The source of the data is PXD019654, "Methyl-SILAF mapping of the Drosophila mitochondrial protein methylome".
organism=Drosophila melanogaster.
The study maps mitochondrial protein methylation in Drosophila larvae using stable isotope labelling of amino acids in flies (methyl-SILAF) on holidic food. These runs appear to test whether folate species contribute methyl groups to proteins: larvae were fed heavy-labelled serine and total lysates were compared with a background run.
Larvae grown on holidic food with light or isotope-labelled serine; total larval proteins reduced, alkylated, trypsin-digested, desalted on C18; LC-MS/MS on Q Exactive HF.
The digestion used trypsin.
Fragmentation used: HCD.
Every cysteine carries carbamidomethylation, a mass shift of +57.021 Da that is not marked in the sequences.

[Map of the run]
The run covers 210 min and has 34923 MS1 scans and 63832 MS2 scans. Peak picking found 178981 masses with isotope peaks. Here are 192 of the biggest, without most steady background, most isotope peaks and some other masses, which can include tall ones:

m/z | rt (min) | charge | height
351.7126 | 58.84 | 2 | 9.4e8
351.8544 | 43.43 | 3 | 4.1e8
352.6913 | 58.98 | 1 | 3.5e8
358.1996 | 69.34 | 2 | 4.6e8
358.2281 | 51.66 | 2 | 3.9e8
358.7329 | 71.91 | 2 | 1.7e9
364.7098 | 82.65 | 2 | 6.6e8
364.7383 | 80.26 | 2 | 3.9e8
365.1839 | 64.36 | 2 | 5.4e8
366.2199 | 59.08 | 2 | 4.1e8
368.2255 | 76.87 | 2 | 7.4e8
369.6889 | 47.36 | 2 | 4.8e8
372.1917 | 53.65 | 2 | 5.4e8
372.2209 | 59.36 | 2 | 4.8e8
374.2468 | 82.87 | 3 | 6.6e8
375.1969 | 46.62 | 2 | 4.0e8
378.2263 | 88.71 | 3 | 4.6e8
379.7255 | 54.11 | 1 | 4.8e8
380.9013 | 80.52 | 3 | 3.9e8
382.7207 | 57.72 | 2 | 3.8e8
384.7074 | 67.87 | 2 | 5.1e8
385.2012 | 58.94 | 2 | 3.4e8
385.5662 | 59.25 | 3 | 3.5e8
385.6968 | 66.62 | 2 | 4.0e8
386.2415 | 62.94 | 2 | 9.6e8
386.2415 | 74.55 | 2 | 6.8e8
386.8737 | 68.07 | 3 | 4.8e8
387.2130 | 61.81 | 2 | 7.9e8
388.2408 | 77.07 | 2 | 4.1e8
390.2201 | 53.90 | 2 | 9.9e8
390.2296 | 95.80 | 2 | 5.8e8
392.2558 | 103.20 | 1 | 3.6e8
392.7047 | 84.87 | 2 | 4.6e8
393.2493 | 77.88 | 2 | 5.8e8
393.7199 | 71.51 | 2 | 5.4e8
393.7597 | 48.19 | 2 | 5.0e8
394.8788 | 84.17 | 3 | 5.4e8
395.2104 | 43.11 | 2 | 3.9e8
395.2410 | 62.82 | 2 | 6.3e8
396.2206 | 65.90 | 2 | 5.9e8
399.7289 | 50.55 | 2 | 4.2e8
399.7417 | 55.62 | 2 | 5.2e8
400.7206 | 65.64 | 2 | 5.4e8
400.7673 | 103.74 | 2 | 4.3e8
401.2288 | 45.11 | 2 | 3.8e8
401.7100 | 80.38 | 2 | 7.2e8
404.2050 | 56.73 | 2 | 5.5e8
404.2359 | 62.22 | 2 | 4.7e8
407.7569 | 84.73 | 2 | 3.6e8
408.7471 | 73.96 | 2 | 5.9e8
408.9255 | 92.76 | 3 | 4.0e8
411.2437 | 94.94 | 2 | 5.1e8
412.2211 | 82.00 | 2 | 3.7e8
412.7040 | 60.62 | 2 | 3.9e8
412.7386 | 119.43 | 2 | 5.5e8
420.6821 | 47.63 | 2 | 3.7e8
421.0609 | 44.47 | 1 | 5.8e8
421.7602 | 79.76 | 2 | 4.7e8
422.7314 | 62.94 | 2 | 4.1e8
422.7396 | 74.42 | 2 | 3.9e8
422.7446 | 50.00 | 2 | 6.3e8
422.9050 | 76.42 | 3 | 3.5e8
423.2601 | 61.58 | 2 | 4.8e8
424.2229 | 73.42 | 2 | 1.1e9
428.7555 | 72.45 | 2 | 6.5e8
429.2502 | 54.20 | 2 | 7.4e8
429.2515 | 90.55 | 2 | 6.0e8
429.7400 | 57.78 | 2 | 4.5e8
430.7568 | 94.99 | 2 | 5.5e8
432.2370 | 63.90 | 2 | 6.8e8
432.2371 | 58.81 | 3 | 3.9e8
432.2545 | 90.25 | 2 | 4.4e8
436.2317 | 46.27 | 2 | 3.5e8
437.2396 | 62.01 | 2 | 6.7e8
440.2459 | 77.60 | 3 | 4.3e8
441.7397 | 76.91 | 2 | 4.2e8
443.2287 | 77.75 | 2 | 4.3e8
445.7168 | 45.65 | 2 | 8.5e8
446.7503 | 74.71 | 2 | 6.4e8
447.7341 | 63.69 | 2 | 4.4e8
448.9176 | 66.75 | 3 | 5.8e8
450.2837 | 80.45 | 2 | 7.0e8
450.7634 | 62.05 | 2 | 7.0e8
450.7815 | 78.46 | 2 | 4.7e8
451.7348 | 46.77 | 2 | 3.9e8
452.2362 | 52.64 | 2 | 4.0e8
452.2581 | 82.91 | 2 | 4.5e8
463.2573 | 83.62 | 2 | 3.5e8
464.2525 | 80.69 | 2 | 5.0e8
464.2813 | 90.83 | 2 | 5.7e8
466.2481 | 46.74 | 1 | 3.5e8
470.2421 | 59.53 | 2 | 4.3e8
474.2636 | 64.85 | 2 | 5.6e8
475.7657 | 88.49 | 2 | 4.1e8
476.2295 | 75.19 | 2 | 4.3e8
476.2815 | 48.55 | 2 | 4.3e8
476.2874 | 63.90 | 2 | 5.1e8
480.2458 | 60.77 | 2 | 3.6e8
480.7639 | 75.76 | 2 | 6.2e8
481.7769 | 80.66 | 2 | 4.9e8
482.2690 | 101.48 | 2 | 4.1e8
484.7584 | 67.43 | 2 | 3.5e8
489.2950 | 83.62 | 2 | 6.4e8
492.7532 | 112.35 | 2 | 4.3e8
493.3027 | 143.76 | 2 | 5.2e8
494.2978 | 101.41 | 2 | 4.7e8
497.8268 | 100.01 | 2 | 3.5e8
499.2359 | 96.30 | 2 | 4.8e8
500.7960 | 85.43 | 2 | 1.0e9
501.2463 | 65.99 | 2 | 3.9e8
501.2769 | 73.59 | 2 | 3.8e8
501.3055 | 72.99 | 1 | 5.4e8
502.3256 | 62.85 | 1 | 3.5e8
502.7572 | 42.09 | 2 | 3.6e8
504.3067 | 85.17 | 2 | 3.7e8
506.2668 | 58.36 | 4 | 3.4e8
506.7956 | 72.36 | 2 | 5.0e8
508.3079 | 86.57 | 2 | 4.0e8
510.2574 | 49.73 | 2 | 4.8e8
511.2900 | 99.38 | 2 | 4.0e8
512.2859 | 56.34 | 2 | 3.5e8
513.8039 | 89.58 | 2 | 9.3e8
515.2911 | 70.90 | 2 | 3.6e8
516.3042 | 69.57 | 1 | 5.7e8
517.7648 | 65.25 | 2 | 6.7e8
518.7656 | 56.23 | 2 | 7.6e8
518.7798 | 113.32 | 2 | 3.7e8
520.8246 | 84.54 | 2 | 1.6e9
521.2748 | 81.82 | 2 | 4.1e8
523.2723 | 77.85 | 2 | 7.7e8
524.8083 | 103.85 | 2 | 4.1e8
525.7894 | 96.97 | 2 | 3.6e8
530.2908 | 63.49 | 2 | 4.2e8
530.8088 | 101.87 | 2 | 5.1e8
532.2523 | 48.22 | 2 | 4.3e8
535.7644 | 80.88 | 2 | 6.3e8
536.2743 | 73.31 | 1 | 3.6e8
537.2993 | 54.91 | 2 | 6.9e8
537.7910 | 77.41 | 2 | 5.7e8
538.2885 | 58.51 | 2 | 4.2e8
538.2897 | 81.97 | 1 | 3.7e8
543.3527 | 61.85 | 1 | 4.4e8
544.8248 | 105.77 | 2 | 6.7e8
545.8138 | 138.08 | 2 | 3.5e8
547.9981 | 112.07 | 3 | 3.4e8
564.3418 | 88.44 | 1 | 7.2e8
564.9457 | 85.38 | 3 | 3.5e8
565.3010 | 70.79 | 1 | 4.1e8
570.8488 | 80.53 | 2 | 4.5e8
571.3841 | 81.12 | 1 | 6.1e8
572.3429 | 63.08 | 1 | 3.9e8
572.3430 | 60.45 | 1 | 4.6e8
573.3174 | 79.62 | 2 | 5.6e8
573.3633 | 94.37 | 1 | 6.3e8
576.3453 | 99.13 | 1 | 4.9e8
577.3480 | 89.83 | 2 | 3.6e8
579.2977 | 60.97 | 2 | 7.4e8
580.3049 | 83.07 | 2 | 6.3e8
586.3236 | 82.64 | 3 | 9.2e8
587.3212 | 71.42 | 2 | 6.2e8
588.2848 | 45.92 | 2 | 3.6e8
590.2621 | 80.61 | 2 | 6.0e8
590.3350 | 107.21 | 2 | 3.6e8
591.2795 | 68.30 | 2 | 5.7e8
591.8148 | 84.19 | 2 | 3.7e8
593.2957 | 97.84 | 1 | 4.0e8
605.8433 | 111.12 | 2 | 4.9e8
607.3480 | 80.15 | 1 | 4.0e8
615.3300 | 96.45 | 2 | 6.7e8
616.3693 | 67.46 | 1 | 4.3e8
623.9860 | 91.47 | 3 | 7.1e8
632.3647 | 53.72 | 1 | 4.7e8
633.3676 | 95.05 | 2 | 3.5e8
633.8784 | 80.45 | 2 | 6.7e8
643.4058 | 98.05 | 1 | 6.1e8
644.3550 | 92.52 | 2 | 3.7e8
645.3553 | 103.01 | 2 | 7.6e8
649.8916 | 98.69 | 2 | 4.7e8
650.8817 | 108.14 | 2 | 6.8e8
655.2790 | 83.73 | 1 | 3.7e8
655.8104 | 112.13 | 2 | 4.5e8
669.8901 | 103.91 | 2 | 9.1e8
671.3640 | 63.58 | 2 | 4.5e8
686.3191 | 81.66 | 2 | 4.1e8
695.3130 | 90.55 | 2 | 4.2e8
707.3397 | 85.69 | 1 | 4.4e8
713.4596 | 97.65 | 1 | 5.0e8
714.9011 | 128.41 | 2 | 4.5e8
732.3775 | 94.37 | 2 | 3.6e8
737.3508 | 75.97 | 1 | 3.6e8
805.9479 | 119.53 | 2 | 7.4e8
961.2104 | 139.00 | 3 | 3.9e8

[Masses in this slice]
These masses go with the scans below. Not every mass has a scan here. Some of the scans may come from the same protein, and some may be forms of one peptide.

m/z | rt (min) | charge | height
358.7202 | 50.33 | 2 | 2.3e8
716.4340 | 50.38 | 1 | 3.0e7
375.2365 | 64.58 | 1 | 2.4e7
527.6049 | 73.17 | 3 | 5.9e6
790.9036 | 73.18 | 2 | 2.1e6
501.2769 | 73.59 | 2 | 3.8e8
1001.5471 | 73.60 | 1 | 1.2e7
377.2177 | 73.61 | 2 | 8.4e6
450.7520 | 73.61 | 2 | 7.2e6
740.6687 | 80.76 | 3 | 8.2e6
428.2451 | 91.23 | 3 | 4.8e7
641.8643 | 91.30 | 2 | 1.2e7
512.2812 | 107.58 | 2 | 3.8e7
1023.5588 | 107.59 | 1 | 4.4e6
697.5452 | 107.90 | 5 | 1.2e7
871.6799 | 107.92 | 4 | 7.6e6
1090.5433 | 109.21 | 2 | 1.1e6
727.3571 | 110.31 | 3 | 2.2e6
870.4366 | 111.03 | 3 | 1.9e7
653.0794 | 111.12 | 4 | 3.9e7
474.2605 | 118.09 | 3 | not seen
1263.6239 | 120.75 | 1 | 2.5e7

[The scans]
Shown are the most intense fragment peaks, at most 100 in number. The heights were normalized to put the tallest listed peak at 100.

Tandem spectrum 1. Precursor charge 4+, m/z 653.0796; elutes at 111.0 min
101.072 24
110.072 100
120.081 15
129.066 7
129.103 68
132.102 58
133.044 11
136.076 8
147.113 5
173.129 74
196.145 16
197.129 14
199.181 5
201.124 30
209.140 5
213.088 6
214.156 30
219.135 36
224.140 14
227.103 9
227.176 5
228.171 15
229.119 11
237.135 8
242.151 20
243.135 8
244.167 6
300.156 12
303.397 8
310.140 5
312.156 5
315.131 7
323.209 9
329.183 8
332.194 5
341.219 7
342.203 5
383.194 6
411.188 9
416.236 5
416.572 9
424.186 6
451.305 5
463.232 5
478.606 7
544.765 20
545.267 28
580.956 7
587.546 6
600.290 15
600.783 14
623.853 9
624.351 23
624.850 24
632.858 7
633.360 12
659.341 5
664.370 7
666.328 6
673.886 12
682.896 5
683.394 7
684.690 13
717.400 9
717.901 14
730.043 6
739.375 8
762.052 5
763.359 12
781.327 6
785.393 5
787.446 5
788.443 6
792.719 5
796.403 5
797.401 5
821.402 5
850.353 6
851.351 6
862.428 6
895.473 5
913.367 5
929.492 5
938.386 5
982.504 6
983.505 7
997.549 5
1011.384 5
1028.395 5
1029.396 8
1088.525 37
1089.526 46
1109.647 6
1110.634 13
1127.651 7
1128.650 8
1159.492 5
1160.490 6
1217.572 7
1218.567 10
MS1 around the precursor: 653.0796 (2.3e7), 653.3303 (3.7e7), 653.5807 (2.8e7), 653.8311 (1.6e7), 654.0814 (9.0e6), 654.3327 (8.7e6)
Ranking:
- QIVKPDVSFIHVSPPDNHGYCSL (confidence 0.90)
Ion assignments: a1 = 101.07, imm. H = 110.07, imm. F = 120.08, y1 = 132.10, imm. C(cam) = 133.04, imm. Y = 136.08, y2-18 = 201.12, a2 = 214.16, y2 = 219.14, b2-18 = 224.14, b2 = 242.15, int PPD = 310.14, int PDV = 312.16, b3-18 = 323.21, b6-18^2 = 332.19, b3 = 341.22, int PPDN = 424.19, b4-18 = 451.31, b11-18^2 = 623.85, b11-17^2 = 624.35, b11-17^2 M+1 = 624.85, b11^2 = 632.86, int PDVSFI = 659.34, b6-17 = 664.37, b12-17^2 = 673.89, b13-17^2 = 717.40, b13-17^2 M+1 = 717.90, y7 = 850.35, y7 M+1 = 851.35, b9-17 = 997.55, b10-18 = 1109.65, b10-17 = 1110.63, b10 = 1127.65, b10 M+1 = 1128.65, y10 = 1159.49, y10 M+1 = 1160.49

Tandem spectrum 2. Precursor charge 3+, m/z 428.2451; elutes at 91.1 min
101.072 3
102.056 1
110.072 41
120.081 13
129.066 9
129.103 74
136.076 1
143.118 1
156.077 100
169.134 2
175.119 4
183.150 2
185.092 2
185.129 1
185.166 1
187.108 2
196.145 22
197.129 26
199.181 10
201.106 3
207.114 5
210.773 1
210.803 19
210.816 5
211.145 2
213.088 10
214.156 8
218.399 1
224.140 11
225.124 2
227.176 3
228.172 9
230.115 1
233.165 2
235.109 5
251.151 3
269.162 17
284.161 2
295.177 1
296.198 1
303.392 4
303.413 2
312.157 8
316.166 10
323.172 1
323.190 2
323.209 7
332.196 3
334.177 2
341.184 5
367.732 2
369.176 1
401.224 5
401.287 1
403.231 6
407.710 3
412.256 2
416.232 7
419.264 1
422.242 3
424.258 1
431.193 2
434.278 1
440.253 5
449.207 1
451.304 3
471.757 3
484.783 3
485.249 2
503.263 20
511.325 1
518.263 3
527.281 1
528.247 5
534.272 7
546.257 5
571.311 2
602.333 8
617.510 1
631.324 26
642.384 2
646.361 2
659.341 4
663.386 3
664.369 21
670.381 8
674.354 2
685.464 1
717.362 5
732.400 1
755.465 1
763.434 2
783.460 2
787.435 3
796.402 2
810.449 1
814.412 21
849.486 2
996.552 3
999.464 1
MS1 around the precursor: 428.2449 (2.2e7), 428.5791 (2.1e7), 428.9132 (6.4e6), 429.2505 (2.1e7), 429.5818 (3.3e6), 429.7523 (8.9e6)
Ranking:
- QIVKPDVSFIH (confidence 0.99)
Ion assignments: a1 = 101.07, imm. H = 110.07, imm. F = 120.08, y1 = 156.08, int PD-28 = 185.09, int VS = 187.11, int SF-28 = 207.11, int PD = 213.09, a2 = 214.16, b2-18 = 224.14, b2-17 = 225.12, int VK = 228.17, int SF = 235.11, y2-18 = 251.15, y2 = 269.16, int PDV = 312.16, int VSF-18 = 316.17, b3-18 = 323.21, b6-18^2 = 332.20, int VSF = 334.18, int KPD = 341.18, y7^2 = 407.71, y3 = 416.23, parent-18^3 = 422.24, int VKPD = 440.25, int DVSF = 449.21, b4-18 = 451.30, y8^2 = 471.76, y4-18 = 485.25, y4 = 503.26, int PDVSF = 546.26, y5 = 602.33, int PDVSFI = 659.34, b6-18 = 663.39, b6-17 = 664.37, y6 = 717.36, b7-17 = 763.43, y7-18 = 796.40, y7 = 814.41, b8-18 = 849.49, b9-18 = 996.55

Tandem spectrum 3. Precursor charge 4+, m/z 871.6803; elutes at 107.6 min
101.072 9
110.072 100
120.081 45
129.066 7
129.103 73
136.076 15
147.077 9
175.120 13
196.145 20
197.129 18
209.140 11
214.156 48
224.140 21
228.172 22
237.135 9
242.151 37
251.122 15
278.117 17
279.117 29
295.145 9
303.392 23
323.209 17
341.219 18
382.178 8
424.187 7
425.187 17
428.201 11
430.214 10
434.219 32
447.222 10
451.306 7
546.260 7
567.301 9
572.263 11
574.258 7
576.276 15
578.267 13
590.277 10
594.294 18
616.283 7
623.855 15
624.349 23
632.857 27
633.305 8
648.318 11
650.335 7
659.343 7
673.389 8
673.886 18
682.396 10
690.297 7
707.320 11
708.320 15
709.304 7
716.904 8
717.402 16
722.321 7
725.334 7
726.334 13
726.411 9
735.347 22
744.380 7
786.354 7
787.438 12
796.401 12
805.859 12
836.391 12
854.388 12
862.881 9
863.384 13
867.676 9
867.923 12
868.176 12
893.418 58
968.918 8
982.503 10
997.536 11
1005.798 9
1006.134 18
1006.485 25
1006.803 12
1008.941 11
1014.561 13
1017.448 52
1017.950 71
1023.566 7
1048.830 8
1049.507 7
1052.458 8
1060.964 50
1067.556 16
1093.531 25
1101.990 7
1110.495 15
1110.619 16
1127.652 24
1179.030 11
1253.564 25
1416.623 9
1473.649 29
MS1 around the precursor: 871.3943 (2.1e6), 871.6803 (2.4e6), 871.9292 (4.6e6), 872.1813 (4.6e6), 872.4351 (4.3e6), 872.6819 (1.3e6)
Compared with scan 1, the neutral mass is about 874.40 Da heavier. The peaks in common include scan 1's b2, b3, b10 and b11^2. Moved by the same mass: that scan's y2 to 1093.53 (y10 here).
Ranking:
- QIVKPDVSFIHVSPPDNHGYCSLGTSVDCVR (confidence 0.99)
Ion assignments: a1 = 101.07, imm. H = 110.07, imm. F = 120.08, imm. Y = 136.08, y1 = 175.12, int HV-28 = 209.14, a2 = 214.16, b2-18 = 224.14, int VK = 228.17, int HV = 237.14, b2 = 242.15, b3-18 = 323.21, b3 = 341.22, int PPDN = 424.19, y3 = 434.22, b4-18 = 451.31, int PDVSF = 546.26, b11-18^2 = 623.86, b11-17^2 = 624.35, b11^2 = 632.86, y5 = 648.32, int PDVSFI = 659.34, b12-18^2 = 673.39, b12-17^2 = 673.89, b12^2 = 682.40, b13-18^2 = 716.90, b13-17^2 = 717.40, y6 = 735.35, b20^3 = 744.38, y21^3 = 786.35, y14^2 = 805.86, y7 = 836.39, y15^2 = 862.88, y15^2 M+1 = 863.38, y8 = 893.42, y17^2 = 968.92, b9-17 = 997.54, y27^3 = 1005.80, y27^3 M+1 = 1006.13, y18-17^2 = 1008.94, b9 = 1014.56, y18^2 = 1017.45, y18^2 M+1 = 1017.95, y19-17^2 = 1052.46, y19^2 = 1060.96, y10 = 1093.53, y20-17^2 = 1101.99, y20^2 = 1110.50, b10-17 = 1110.62, b10 = 1127.65, y21^2 = 1179.03, y11 = 1253.56, y12 = 1416.62, y13 = 1473.65

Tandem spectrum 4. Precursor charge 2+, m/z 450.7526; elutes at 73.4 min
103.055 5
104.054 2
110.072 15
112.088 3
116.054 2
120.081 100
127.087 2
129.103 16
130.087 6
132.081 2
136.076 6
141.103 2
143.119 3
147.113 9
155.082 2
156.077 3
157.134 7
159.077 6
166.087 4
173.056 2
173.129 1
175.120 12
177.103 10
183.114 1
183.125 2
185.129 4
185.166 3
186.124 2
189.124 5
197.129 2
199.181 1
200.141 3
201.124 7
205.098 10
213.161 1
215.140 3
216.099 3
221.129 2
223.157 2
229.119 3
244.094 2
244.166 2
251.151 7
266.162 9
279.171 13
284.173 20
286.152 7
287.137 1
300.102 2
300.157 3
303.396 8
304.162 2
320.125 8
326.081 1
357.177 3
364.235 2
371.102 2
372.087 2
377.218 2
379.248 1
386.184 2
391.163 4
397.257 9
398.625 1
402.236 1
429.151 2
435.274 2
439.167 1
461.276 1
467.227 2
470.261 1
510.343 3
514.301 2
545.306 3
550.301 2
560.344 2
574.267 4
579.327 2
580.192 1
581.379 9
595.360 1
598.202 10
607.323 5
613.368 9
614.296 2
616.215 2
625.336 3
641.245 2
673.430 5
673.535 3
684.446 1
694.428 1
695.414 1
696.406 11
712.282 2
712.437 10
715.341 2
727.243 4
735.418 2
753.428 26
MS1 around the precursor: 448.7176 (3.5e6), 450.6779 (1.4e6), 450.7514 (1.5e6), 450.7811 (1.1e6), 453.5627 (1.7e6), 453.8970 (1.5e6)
Ranking:
- FGDAIIHK (confidence 0.99)
Ion assignments: imm. H = 110.07, imm. F = 120.08, y1-18 = 129.10, y1-17 = 130.09, y1 = 147.11, int AI-28 = 157.13, int GD = 173.06, a2 = 177.10, int AI = 185.13, b2 = 205.10, int IH-28 = 223.16, int GDA = 244.09, int IH = 251.15, y2-18 = 266.16, y2 = 284.17, int DAI = 300.16, b3 = 320.13, int GDAI = 357.18, int IIH = 364.24, y7^2 = 377.22, y3-18 = 379.25, b4 = 391.16, y3 = 397.26, int AIIH = 435.27, y4 = 510.34, y5 = 581.38, y6 = 696.41, y7-18 = 735.42, y7 = 753.43

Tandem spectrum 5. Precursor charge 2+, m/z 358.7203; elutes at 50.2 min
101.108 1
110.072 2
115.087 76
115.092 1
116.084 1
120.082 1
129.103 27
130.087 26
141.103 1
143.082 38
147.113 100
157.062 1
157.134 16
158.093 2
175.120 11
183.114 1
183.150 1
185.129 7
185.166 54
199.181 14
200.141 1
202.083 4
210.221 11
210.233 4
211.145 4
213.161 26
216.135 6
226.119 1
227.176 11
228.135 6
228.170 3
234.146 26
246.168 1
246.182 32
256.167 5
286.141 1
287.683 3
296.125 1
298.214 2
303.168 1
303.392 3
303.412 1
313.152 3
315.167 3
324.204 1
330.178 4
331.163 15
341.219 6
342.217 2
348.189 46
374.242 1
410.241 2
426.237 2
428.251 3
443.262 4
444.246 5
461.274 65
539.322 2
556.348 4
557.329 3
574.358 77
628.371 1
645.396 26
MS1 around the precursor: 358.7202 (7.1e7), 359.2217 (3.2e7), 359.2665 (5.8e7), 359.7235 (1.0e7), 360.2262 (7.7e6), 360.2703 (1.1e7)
Ranking:
- AALLNSK (confidence 0.99)
Ion assignments: imm. K = 101.11, a2 = 115.09, y1-18 = 129.10, y1-17 = 130.09, b2 = 143.08, y1 = 147.11, int AL-28 = 157.13, int AL = 185.13, int LL-28 = 199.18, int LN-28 = 200.14, int NS = 202.08, y2-18 = 216.14, int LL = 227.18, int LN = 228.14, a3 = 228.17, y2 = 234.15, b3 = 256.17, y5^2 = 287.68, int ALL = 298.21, int LNS = 315.17, y3-18 = 330.18, y3-17 = 331.16, int LLN = 341.22, y3 = 348.19, int LLNS = 428.25, y4-18 = 443.26, y4-17 = 444.25, y4 = 461.27, y5-18 = 556.35, y5-17 = 557.33, y5 = 574.36, y6-17 = 628.37, y6 = 645.40

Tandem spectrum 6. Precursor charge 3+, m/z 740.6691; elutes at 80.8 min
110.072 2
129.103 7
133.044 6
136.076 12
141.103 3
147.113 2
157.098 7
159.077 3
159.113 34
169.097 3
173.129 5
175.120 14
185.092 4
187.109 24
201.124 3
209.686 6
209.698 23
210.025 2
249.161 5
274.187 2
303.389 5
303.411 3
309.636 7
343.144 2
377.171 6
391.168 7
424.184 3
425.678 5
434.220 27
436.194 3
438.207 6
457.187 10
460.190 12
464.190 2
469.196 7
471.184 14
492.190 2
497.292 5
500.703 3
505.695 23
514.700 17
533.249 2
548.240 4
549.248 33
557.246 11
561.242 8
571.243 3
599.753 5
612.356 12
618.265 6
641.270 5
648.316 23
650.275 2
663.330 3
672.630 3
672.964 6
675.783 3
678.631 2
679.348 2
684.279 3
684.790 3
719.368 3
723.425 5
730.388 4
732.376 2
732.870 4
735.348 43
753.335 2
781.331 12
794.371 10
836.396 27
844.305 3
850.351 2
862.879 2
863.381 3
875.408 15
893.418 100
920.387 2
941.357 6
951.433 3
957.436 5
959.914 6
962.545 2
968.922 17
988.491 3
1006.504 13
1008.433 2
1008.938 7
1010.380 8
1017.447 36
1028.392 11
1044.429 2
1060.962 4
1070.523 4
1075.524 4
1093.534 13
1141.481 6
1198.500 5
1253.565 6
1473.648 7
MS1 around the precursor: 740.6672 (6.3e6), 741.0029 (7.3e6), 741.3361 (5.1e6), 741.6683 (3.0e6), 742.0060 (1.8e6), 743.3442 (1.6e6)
Relative to scan 3, the neutral mass is about 1263.71 Da lighter. Recurring here: scan 3's y8, y10, y11, y13, y15^2, y17^2, y18^2 and y19^2.
Ranking:
- VSPPDNHGYCSLGTSVDCVR (confidence 0.99)
Ion assignments: imm. H = 110.07, imm. C(cam) = 133.04, imm. Y = 136.08, int SP-28 = 157.10, int GT = 159.08, a2 = 159.11, b2-18 = 169.10, int SL-28 = 173.13, y1 = 175.12, int SP = 185.09, b2 = 187.11, int SL = 201.12, y2 = 274.19, int PPDN = 424.18, y3 = 434.22, y8-18^2 = 438.21, int PDNH = 464.19, y4 = 549.25, int PPDNH = 561.24, int PPDNHG = 618.27, y5 = 648.32, y18^3 = 678.63, int PDNHGY = 684.28, y6 = 735.35, y7 = 836.40, y15^2 = 862.88, y15^2 M+1 = 863.38, y8-18 = 875.41, y8 = 893.42, y16^2 = 920.39, y17-18^2 = 959.91, y17^2 = 968.92, y9-18 = 988.49, y9 = 1006.50, y18-18^2 = 1008.43, y18-17^2 = 1008.94, y18^2 = 1017.45, y19^2 = 1060.96, y10-18 = 1075.52, y10 = 1093.53, y11 = 1253.57, y13 = 1473.65

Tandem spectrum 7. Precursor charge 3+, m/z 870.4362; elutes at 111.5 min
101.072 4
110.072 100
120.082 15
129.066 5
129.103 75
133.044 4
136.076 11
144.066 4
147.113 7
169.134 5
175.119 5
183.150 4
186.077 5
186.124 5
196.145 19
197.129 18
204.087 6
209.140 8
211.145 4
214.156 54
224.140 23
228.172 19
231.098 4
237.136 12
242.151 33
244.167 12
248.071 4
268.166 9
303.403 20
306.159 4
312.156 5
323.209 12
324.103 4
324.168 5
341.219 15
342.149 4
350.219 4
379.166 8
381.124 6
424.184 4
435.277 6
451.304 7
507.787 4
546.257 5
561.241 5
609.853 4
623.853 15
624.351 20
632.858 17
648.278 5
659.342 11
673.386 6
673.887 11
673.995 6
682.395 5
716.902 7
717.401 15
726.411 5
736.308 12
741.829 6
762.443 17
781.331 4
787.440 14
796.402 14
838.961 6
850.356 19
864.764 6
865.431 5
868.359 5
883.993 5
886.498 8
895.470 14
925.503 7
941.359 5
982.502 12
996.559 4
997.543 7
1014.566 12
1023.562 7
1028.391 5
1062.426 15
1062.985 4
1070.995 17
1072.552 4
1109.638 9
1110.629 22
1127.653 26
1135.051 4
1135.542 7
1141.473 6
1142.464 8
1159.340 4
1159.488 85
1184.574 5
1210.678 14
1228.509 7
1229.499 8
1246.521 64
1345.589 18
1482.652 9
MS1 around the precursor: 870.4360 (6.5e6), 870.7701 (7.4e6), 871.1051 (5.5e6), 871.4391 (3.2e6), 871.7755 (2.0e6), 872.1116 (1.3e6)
Same neutral mass as scan 1, in a different charge state and at about the same time. Recurring here: scan 1's b2, b3, b10, b11^2, y7 and y10.
Ranking:
- QIVKPDVSFIHVSPPDNHGYCSL (confidence 0.99)
Ion assignments: a1 = 101.07, imm. H = 110.07, imm. F = 120.08, imm. C(cam) = 133.04, imm. Y = 136.08, int HV-28 = 209.14, a2 = 214.16, b2-18 = 224.14, int VK = 228.17, int HV = 237.14, b2 = 242.15, int CS = 248.07, int HVS-18 = 306.16, int PDV = 312.16, b3-18 = 323.21, int YC = 324.10, int HVS = 324.17, b3 = 341.22, int IHV = 350.22, y3 = 379.17, int GYC = 381.12, int PPDN = 424.18, b4-18 = 451.30, b9^2 = 507.79, int PDVSF = 546.26, int PPDNH = 561.24, b11-18^2 = 623.85, b11-17^2 = 624.35, b11^2 = 632.86, int PDVSFI = 659.34, b12-18^2 = 673.39, b12^2 = 682.40, b13-18^2 = 716.90, b13-17^2 = 717.40, y6 = 736.31, y13^2 = 741.83, y7 = 850.36, parent-17^3 = 864.76, b9-18 = 996.56, b9-17 = 997.54, b9 = 1014.57, y9 = 1062.43, y19^2 = 1071.00, b10-18 = 1109.64, b10-17 = 1110.63, b10 = 1127.65, y20^2 = 1135.05, y10-18 = 1141.47, y10-17 = 1142.46, y10 = 1159.49, y21^2 = 1184.57, y11-18 = 1228.51, y11-17 = 1229.50, y11 = 1246.52, y12 = 1345.59, y13 = 1482.65

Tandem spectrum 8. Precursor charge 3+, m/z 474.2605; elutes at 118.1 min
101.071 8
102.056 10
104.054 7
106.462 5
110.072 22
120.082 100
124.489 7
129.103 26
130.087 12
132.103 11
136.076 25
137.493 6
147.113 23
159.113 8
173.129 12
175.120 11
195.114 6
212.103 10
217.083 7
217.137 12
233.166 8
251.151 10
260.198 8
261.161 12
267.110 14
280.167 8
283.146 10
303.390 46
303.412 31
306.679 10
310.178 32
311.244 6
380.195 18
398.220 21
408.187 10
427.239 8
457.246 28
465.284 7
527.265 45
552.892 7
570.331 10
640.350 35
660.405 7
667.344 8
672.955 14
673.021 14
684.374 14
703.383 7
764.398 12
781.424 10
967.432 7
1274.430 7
Ranking:
- FLHEIPNLFYK (confidence 0.99)
Ion assignments: imm. E = 102.06, imm. H = 110.07, imm. F = 120.08, y1-18 = 129.10, y1-17 = 130.09, imm. Y = 136.08, y1 = 147.11, int PN = 212.10, a2 = 233.17, int LH = 251.15, b2 = 261.16, int HE = 267.11, y2 = 310.18, int LHE = 380.20, b3 = 398.22, y3 = 457.25, b4 = 527.27, y4 = 570.33, b5 = 640.35, y5-17 = 667.34, y5 = 684.37, y6-17 = 764.40, y6 = 781.42

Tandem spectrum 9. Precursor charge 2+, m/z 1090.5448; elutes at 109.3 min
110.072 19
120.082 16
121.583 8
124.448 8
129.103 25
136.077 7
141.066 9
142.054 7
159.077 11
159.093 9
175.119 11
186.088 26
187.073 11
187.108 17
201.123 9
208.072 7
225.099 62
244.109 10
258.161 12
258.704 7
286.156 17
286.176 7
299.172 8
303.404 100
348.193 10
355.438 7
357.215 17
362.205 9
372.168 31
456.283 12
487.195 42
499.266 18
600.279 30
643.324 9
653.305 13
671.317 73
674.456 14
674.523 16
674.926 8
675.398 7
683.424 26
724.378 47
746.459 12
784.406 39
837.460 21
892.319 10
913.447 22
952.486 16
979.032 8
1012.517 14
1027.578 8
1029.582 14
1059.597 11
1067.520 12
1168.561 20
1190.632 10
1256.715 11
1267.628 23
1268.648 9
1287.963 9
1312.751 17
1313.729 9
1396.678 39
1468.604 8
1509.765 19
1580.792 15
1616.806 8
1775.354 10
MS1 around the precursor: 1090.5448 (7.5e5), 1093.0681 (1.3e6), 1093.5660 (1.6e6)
Ranking:
- SHFDLAIEVTDDLPQHGTGK (confidence 0.99)
Ion assignments: imm. H = 110.07, imm. F = 120.08, y1-18 = 129.10, int GT-18 = 141.07, int GT = 159.08, y2-17 = 187.11, int VT = 201.12, b2 = 225.10, y4 = 362.21, b3 = 372.17, b4 = 487.20, y5 = 499.27, b5 = 600.28, a6 = 643.32, b6-18 = 653.31, b6 = 671.32, y7 = 724.38, b7 = 784.41, y8 = 837.46, b8 = 913.45, y9 = 952.49, b9 = 1012.52, y10 = 1067.52, y11 = 1168.56, y12 = 1267.63, y13 = 1396.68, y14 = 1509.77, y15 = 1580.79

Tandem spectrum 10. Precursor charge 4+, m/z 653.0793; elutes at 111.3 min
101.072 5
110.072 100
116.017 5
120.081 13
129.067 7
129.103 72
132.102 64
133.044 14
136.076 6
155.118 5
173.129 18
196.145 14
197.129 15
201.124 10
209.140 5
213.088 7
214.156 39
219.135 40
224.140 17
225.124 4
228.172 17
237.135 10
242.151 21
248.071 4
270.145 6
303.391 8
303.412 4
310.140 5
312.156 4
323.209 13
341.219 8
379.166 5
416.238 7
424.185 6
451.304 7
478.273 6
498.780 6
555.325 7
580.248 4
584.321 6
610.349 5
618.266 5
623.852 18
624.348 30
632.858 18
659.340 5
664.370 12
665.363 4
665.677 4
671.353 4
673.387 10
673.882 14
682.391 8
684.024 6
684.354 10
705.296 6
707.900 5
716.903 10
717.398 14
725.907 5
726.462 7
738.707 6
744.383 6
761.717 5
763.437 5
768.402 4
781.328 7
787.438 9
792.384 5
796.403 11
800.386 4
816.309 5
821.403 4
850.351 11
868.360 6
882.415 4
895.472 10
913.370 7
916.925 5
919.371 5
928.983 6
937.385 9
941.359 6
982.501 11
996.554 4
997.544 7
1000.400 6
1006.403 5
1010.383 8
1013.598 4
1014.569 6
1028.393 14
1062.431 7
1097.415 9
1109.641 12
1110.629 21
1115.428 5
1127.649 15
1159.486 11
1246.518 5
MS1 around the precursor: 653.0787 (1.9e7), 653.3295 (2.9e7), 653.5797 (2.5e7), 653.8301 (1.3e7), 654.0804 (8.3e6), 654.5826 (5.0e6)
The same precursor as scan 1 and at about the same time. Shared peaks include scan 1's b2, b3, b10, b11^2, y1, y2, y7 and y10.
Ranking:
- QIVKPDVSFIHVSPPDNHGYCSL (confidence 0.99)
Ion assignments: a1 = 101.07, imm. H = 110.07, imm. F = 120.08, y1 = 132.10, imm. C(cam) = 133.04, imm. Y = 136.08, y2-18 = 201.12, int HV-28 = 209.14, int PD = 213.09, a2 = 214.16, y2 = 219.14, b2-18 = 224.14, b2-17 = 225.12, int VK = 228.17, int HV = 237.14, b2 = 242.15, int CS = 248.07, int PPD = 310.14, int PDV = 312.16, b3-18 = 323.21, b3 = 341.22, y3 = 379.17, int PPDN = 424.19, b4-18 = 451.30, b9-18^2 = 498.78, b10-18^2 = 555.33, y10^2 = 580.25, int PPDNHG = 618.27, b11-18^2 = 623.85, b11-17^2 = 624.35, b11^2 = 632.86, int PDVSFI = 659.34, b6-17 = 664.37, b12-18^2 = 673.39, b12-17^2 = 673.88, b12^2 = 682.39, b13-18^2 = 716.90, b13-17^2 = 717.40, b13^2 = 725.91, b20^3 = 744.38, b7-17 = 763.44, y7 = 850.35, b17-17^2 = 928.98, b9-18 = 996.55, b9-17 = 997.54, b9 = 1014.57, y9 = 1062.43, b10-18 = 1109.64, b10-17 = 1110.63, b10 = 1127.65, y10 = 1159.49, y11 = 1246.52

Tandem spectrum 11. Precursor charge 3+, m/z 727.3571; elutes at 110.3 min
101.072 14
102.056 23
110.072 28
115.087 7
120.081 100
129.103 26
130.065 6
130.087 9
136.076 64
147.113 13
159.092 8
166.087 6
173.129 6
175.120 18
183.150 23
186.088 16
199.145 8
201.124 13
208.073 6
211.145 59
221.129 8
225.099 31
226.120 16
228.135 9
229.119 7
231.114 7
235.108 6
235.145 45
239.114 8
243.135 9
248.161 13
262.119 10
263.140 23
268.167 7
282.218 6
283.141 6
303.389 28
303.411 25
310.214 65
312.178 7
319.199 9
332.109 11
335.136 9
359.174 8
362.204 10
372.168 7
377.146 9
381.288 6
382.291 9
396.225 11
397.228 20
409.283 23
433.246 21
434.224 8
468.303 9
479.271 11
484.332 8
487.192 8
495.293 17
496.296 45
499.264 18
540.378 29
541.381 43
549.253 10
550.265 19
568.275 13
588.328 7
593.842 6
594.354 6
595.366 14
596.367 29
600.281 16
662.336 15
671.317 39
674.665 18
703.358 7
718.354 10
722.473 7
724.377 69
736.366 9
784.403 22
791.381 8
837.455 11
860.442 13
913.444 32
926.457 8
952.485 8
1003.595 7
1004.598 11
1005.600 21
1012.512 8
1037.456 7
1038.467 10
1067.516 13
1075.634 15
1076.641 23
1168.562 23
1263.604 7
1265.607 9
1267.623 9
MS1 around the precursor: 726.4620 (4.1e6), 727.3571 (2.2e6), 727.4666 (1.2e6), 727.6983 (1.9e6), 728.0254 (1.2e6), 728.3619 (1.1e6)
The same neutral mass as scan 9, at another charge. Recurring here: that scan's y4, y5, y7, y8, y9, y10, y11 and y12.
Ranking:
- SHFDLAIEVTDDLPQHGTGK (confidence 0.90)
Ion assignments: imm. Q = 101.07, imm. E = 102.06, imm. H = 110.07, imm. F = 120.08, y1-18 = 129.10, y1-17 = 130.09, y1 = 147.11, b2 = 225.10, int TDD = 332.11, y4 = 362.20, b3 = 372.17, b4 = 487.19, y5 = 499.26, b5 = 600.28, b6 = 671.32, y7 = 724.38, b7 = 784.40, y8 = 837.46, b8 = 913.44, y9 = 952.49, b9 = 1012.51, y10 = 1067.52, y11 = 1168.56, y12 = 1267.62

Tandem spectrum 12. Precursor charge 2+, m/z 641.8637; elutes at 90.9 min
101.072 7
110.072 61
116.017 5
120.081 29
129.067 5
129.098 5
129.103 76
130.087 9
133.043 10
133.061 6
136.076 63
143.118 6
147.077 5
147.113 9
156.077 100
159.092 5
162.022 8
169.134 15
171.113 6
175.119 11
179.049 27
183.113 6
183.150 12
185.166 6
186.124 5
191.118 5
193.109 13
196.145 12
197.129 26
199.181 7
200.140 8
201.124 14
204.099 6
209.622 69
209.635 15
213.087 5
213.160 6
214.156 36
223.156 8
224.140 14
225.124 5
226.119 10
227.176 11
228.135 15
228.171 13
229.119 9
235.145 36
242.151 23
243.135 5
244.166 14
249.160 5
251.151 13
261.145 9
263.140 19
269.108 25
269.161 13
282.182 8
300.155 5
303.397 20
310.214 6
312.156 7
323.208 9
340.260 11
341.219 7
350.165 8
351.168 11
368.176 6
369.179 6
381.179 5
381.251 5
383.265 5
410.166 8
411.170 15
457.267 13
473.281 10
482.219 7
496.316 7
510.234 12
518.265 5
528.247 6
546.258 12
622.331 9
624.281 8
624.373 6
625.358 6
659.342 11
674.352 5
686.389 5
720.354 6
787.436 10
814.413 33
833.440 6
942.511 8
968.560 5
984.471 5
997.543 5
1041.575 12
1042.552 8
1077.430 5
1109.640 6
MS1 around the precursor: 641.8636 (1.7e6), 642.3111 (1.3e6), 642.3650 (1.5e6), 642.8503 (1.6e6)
Same neutral mass as scan 2, in a different charge state and at about the same time. The peaks in common include that scan's y1, y2 and y7.
Ranking:
- QIVKPDVSFIH (confidence 0.99)
Ion assignments: a1 = 101.07, imm. H = 110.07, imm. F = 120.08, y1 = 156.08, a2 = 214.16, b2-18 = 224.14, b2-17 = 225.12, b2 = 242.15, y2-18 = 251.15, y2 = 269.16, int PDV = 312.16, b3-18 = 323.21, b3 = 341.22, int PDVSF = 546.26, int PDVSFI = 659.34, y7 = 814.41, y8 = 942.51, b9-17 = 997.54, y9 = 1041.58, b10-18 = 1109.64

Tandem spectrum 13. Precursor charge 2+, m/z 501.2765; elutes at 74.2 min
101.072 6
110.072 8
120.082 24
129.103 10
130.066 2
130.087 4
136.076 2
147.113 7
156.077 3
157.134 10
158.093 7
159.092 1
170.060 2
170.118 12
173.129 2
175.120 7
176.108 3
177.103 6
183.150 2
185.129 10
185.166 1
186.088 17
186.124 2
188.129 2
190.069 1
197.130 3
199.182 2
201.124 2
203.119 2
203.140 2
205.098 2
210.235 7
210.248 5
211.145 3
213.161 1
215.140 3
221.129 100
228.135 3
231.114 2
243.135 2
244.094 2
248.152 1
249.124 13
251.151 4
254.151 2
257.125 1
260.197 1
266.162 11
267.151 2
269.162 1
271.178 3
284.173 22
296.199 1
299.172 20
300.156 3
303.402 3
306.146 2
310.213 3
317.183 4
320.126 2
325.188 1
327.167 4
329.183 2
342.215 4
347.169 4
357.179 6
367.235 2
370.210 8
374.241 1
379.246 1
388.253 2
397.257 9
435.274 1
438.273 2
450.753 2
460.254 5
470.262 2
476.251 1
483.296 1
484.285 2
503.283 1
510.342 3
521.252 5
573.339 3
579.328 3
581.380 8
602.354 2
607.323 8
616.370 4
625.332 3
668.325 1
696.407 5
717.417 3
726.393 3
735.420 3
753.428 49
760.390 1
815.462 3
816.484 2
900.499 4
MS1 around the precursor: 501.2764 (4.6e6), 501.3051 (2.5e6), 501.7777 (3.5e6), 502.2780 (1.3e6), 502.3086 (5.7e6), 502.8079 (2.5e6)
Against scan 4, the neutral mass is about 101.05 Da heavier. The two peak together, so the shorter may have broken off the longer in the ion source. Recurring here: scan 4's y1, y2, y3, y4, y5, y6 and y7. Shifted by that mass: scan 4's b2 to 306.15 (b3 here).
Ranking:
- TFGDAIIHK (confidence 0.99)
Ion assignments: imm. H = 110.07, imm. F = 120.08, y1-18 = 129.10, y1-17 = 130.09, y1 = 147.11, int AI-28 = 157.13, int FG-28 = 177.10, int AI = 185.13, int FG = 205.10, a2 = 221.13, b2-18 = 231.11, int GDA = 244.09, b2 = 249.12, int IH = 251.15, y2-18 = 266.16, y2 = 284.17, int DAI = 300.16, b3 = 306.15, int FGD = 320.13, int GDAI = 357.18, y3-18 = 379.25, y3 = 397.26, int AIIH = 435.27, y8^2 = 450.75, y4 = 510.34, y5 = 581.38, y6 = 696.41, y7-18 = 735.42, y7 = 753.43, y8 = 900.50

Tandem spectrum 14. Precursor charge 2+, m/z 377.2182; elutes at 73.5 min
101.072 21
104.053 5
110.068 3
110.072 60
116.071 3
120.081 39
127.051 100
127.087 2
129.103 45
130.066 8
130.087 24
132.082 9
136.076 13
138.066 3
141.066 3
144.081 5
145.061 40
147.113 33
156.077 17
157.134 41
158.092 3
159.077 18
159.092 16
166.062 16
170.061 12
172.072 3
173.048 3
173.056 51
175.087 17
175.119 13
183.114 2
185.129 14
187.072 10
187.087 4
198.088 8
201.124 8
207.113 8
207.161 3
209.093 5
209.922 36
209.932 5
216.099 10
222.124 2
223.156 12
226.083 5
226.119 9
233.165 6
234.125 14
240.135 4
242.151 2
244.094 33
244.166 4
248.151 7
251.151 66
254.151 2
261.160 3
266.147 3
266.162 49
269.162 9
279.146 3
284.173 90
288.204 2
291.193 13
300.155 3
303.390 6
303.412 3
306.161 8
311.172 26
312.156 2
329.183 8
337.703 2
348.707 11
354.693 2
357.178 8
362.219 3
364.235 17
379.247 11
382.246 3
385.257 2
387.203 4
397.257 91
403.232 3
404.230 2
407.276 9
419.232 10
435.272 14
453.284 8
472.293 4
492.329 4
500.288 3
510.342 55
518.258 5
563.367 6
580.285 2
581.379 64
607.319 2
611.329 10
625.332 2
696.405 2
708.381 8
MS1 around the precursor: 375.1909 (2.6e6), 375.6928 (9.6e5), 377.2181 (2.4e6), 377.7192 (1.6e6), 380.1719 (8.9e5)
Relative to scan 4, this peptide measures about 147.07 Da lighter. The two peak together, so the shorter may have broken off the longer in the ion source. Shared peaks include that scan's y1, y2, y3, y4, y5 and y6. Moved by the same mass: that scan's b3 to 173.06 (b2 here), b4 to 244.09 (b3 here).
Ranking:
- GDAIIHK (confidence 0.99)
Ion assignments: imm. H = 110.07, y1-18 = 129.10, y1-17 = 130.09, a2 = 145.06, y1 = 147.11, b2 = 173.06, a3 = 216.10, b3-18 = 226.08, b3 = 244.09, y2-18 = 266.16, y2 = 284.17, y5^2 = 291.19, int DAI = 300.16, a4 = 329.18, y6^2 = 348.71, b4 = 357.18, int IIH = 364.24, y3-18 = 379.25, y3 = 397.26, int AIIH = 435.27, y4-18 = 492.33, y4 = 510.34, y5 = 581.38, b6 = 607.32, y6 = 696.41

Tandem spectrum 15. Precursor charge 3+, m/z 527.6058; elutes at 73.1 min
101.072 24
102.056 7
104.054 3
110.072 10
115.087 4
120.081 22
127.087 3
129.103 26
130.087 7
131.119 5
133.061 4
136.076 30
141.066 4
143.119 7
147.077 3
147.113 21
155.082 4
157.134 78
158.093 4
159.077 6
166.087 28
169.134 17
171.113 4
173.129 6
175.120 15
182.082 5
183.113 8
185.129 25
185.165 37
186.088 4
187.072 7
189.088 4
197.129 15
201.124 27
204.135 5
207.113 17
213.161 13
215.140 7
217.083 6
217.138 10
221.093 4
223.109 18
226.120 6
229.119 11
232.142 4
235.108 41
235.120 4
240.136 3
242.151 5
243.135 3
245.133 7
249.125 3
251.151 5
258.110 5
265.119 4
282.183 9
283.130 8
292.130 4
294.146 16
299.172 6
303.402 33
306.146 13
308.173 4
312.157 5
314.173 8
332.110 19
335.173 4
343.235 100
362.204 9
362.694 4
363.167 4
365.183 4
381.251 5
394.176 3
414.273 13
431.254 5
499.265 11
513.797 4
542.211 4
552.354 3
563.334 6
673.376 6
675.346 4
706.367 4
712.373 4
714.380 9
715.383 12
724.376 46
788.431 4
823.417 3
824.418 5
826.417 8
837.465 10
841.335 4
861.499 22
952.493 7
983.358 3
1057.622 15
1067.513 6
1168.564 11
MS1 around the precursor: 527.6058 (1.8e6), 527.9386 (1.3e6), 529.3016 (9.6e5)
Compared with scan 11, the neutral mass is about 599.25 Da lighter. The peaks in common include that scan's y1, y4, y5, y7, y8, y9, y10 and y11.
Ranking:
- AIEVTDDLPQHGTGK (confidence 0.99)
Ion assignments: imm. Q = 101.07, imm. E = 102.06, imm. H = 110.07, y1-18 = 129.10, y1-17 = 130.09, y1 = 147.11, a2 = 157.13, b2 = 185.13, y2 = 204.14, b3 = 314.17, int TDD = 332.11, y4 = 362.20, y7^2 = 362.69, y5 = 499.27, y7-18 = 706.37, y7 = 724.38, y8 = 837.47, y9 = 952.49, y10 = 1067.51, y11 = 1168.56

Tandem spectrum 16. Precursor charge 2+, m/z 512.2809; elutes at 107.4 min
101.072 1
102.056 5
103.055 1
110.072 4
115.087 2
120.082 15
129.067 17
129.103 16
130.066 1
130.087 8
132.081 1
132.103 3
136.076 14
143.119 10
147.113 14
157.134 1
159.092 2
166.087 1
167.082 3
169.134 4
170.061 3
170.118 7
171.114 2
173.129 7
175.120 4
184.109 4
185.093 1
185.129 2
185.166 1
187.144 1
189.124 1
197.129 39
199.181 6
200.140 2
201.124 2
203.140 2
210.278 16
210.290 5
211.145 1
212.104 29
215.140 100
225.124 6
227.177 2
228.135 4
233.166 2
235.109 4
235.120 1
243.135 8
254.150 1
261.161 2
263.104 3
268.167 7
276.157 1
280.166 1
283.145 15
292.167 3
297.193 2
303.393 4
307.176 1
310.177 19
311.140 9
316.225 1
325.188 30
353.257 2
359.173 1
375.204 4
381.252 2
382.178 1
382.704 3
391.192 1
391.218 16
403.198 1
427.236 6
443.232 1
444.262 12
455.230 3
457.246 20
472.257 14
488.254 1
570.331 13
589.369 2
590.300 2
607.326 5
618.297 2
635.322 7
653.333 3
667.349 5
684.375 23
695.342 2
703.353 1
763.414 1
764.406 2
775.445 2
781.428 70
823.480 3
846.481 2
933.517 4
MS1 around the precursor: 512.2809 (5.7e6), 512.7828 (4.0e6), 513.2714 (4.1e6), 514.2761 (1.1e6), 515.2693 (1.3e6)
Compared with scan 8, the neutral mass is about 397.21 Da lighter. Shared peaks include scan 8's y1, y2, y3, y4, y5 and y6. Shifted by that mass: that scan's b5 to 243.14 (b2 here).
Ranking:
- EIPNLFYK (confidence 0.99)
Ion assignments: a1 = 102.06, imm. F = 120.08, y1-18 = 129.10, y1-17 = 130.09, imm. Y = 136.08, y1 = 147.11, int PN-28 = 184.11, int NL-28 = 200.14, int IP = 211.15, int PN = 212.10, a2 = 215.14, b2-18 = 225.12, int NL = 228.14, int LF-28 = 233.17, b2 = 243.14, int LF = 261.16, int FY-28 = 283.15, y2-18 = 292.17, y2 = 310.18, int FY = 311.14, int IPN = 325.19, int NLF = 375.20, y6-17^2 = 382.70, y6^2 = 391.22, y3 = 457.25, int PNLF = 472.26, y4 = 570.33, int PNLFY = 635.32, y5-17 = 667.35, y5 = 684.38, y6-17 = 764.41, y6 = 781.43

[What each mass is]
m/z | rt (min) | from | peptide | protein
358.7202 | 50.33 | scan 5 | AALLNSK | GM14349p (Q9VAC1)
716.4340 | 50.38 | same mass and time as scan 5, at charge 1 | AALLNSK | GM14349p (Q9VAC1)
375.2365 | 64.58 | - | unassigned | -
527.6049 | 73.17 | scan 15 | AIEVTDDLPQHGTGK | GM14349p (Q9VAC1)
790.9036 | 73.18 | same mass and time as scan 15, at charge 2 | AIEVTDDLPQHGTGK | GM14349p (Q9VAC1)
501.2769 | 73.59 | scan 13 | TFGDAIIHK | GM14349p (Q9VAC1)
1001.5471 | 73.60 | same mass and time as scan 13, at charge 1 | TFGDAIIHK | GM14349p (Q9VAC1)
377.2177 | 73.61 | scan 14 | GDAIIHK | GM14349p (Q9VAC1)
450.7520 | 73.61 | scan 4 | FGDAIIHK | GM14349p (Q9VAC1)
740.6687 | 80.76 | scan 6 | VSPPDNHGYCSLGTSVDCVR | GM14349p (Q9VAC1)
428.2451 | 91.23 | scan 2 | QIVKPDVSFIH | GM14349p (Q9VAC1)
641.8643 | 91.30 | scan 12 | QIVKPDVSFIH | GM14349p (Q9VAC1)
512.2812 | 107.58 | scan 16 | EIPNLFYK | GM14349p (Q9VAC1)
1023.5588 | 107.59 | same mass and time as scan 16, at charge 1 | EIPNLFYK | GM14349p (Q9VAC1)
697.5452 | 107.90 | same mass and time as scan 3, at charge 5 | QIVKPDVSFIHVSPPDNHGYCSLGTSVDCVR | GM14349p (Q9VAC1)
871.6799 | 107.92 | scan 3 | QIVKPDVSFIHVSPPDNHGYCSLGTSVDCVR | GM14349p (Q9VAC1)
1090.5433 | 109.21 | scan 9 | SHFDLAIEVTDDLPQHGTGK | GM14349p (Q9VAC1)
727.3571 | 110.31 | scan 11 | SHFDLAIEVTDDLPQHGTGK | GM14349p (Q9VAC1)
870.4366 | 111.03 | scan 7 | QIVKPDVSFIHVSPPDNHGYCSL | GM14349p (Q9VAC1)
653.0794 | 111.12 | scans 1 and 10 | QIVKPDVSFIHVSPPDNHGYCSL | GM14349p (Q9VAC1)
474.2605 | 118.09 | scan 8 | FLHEIPNLFYK | GM14349p (Q9VAC1)
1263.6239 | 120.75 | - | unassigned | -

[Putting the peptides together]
- Scans 1, 2, 3, 4, 5, 6, 7, 8, 9, 10, 11, 12, 13, 14, 15 and 16: 12 peptides of GM14349p (anon-WO0153538.36, Q9VAC1). These scans cover residues 140-188 and 201-229 of its 477 residues.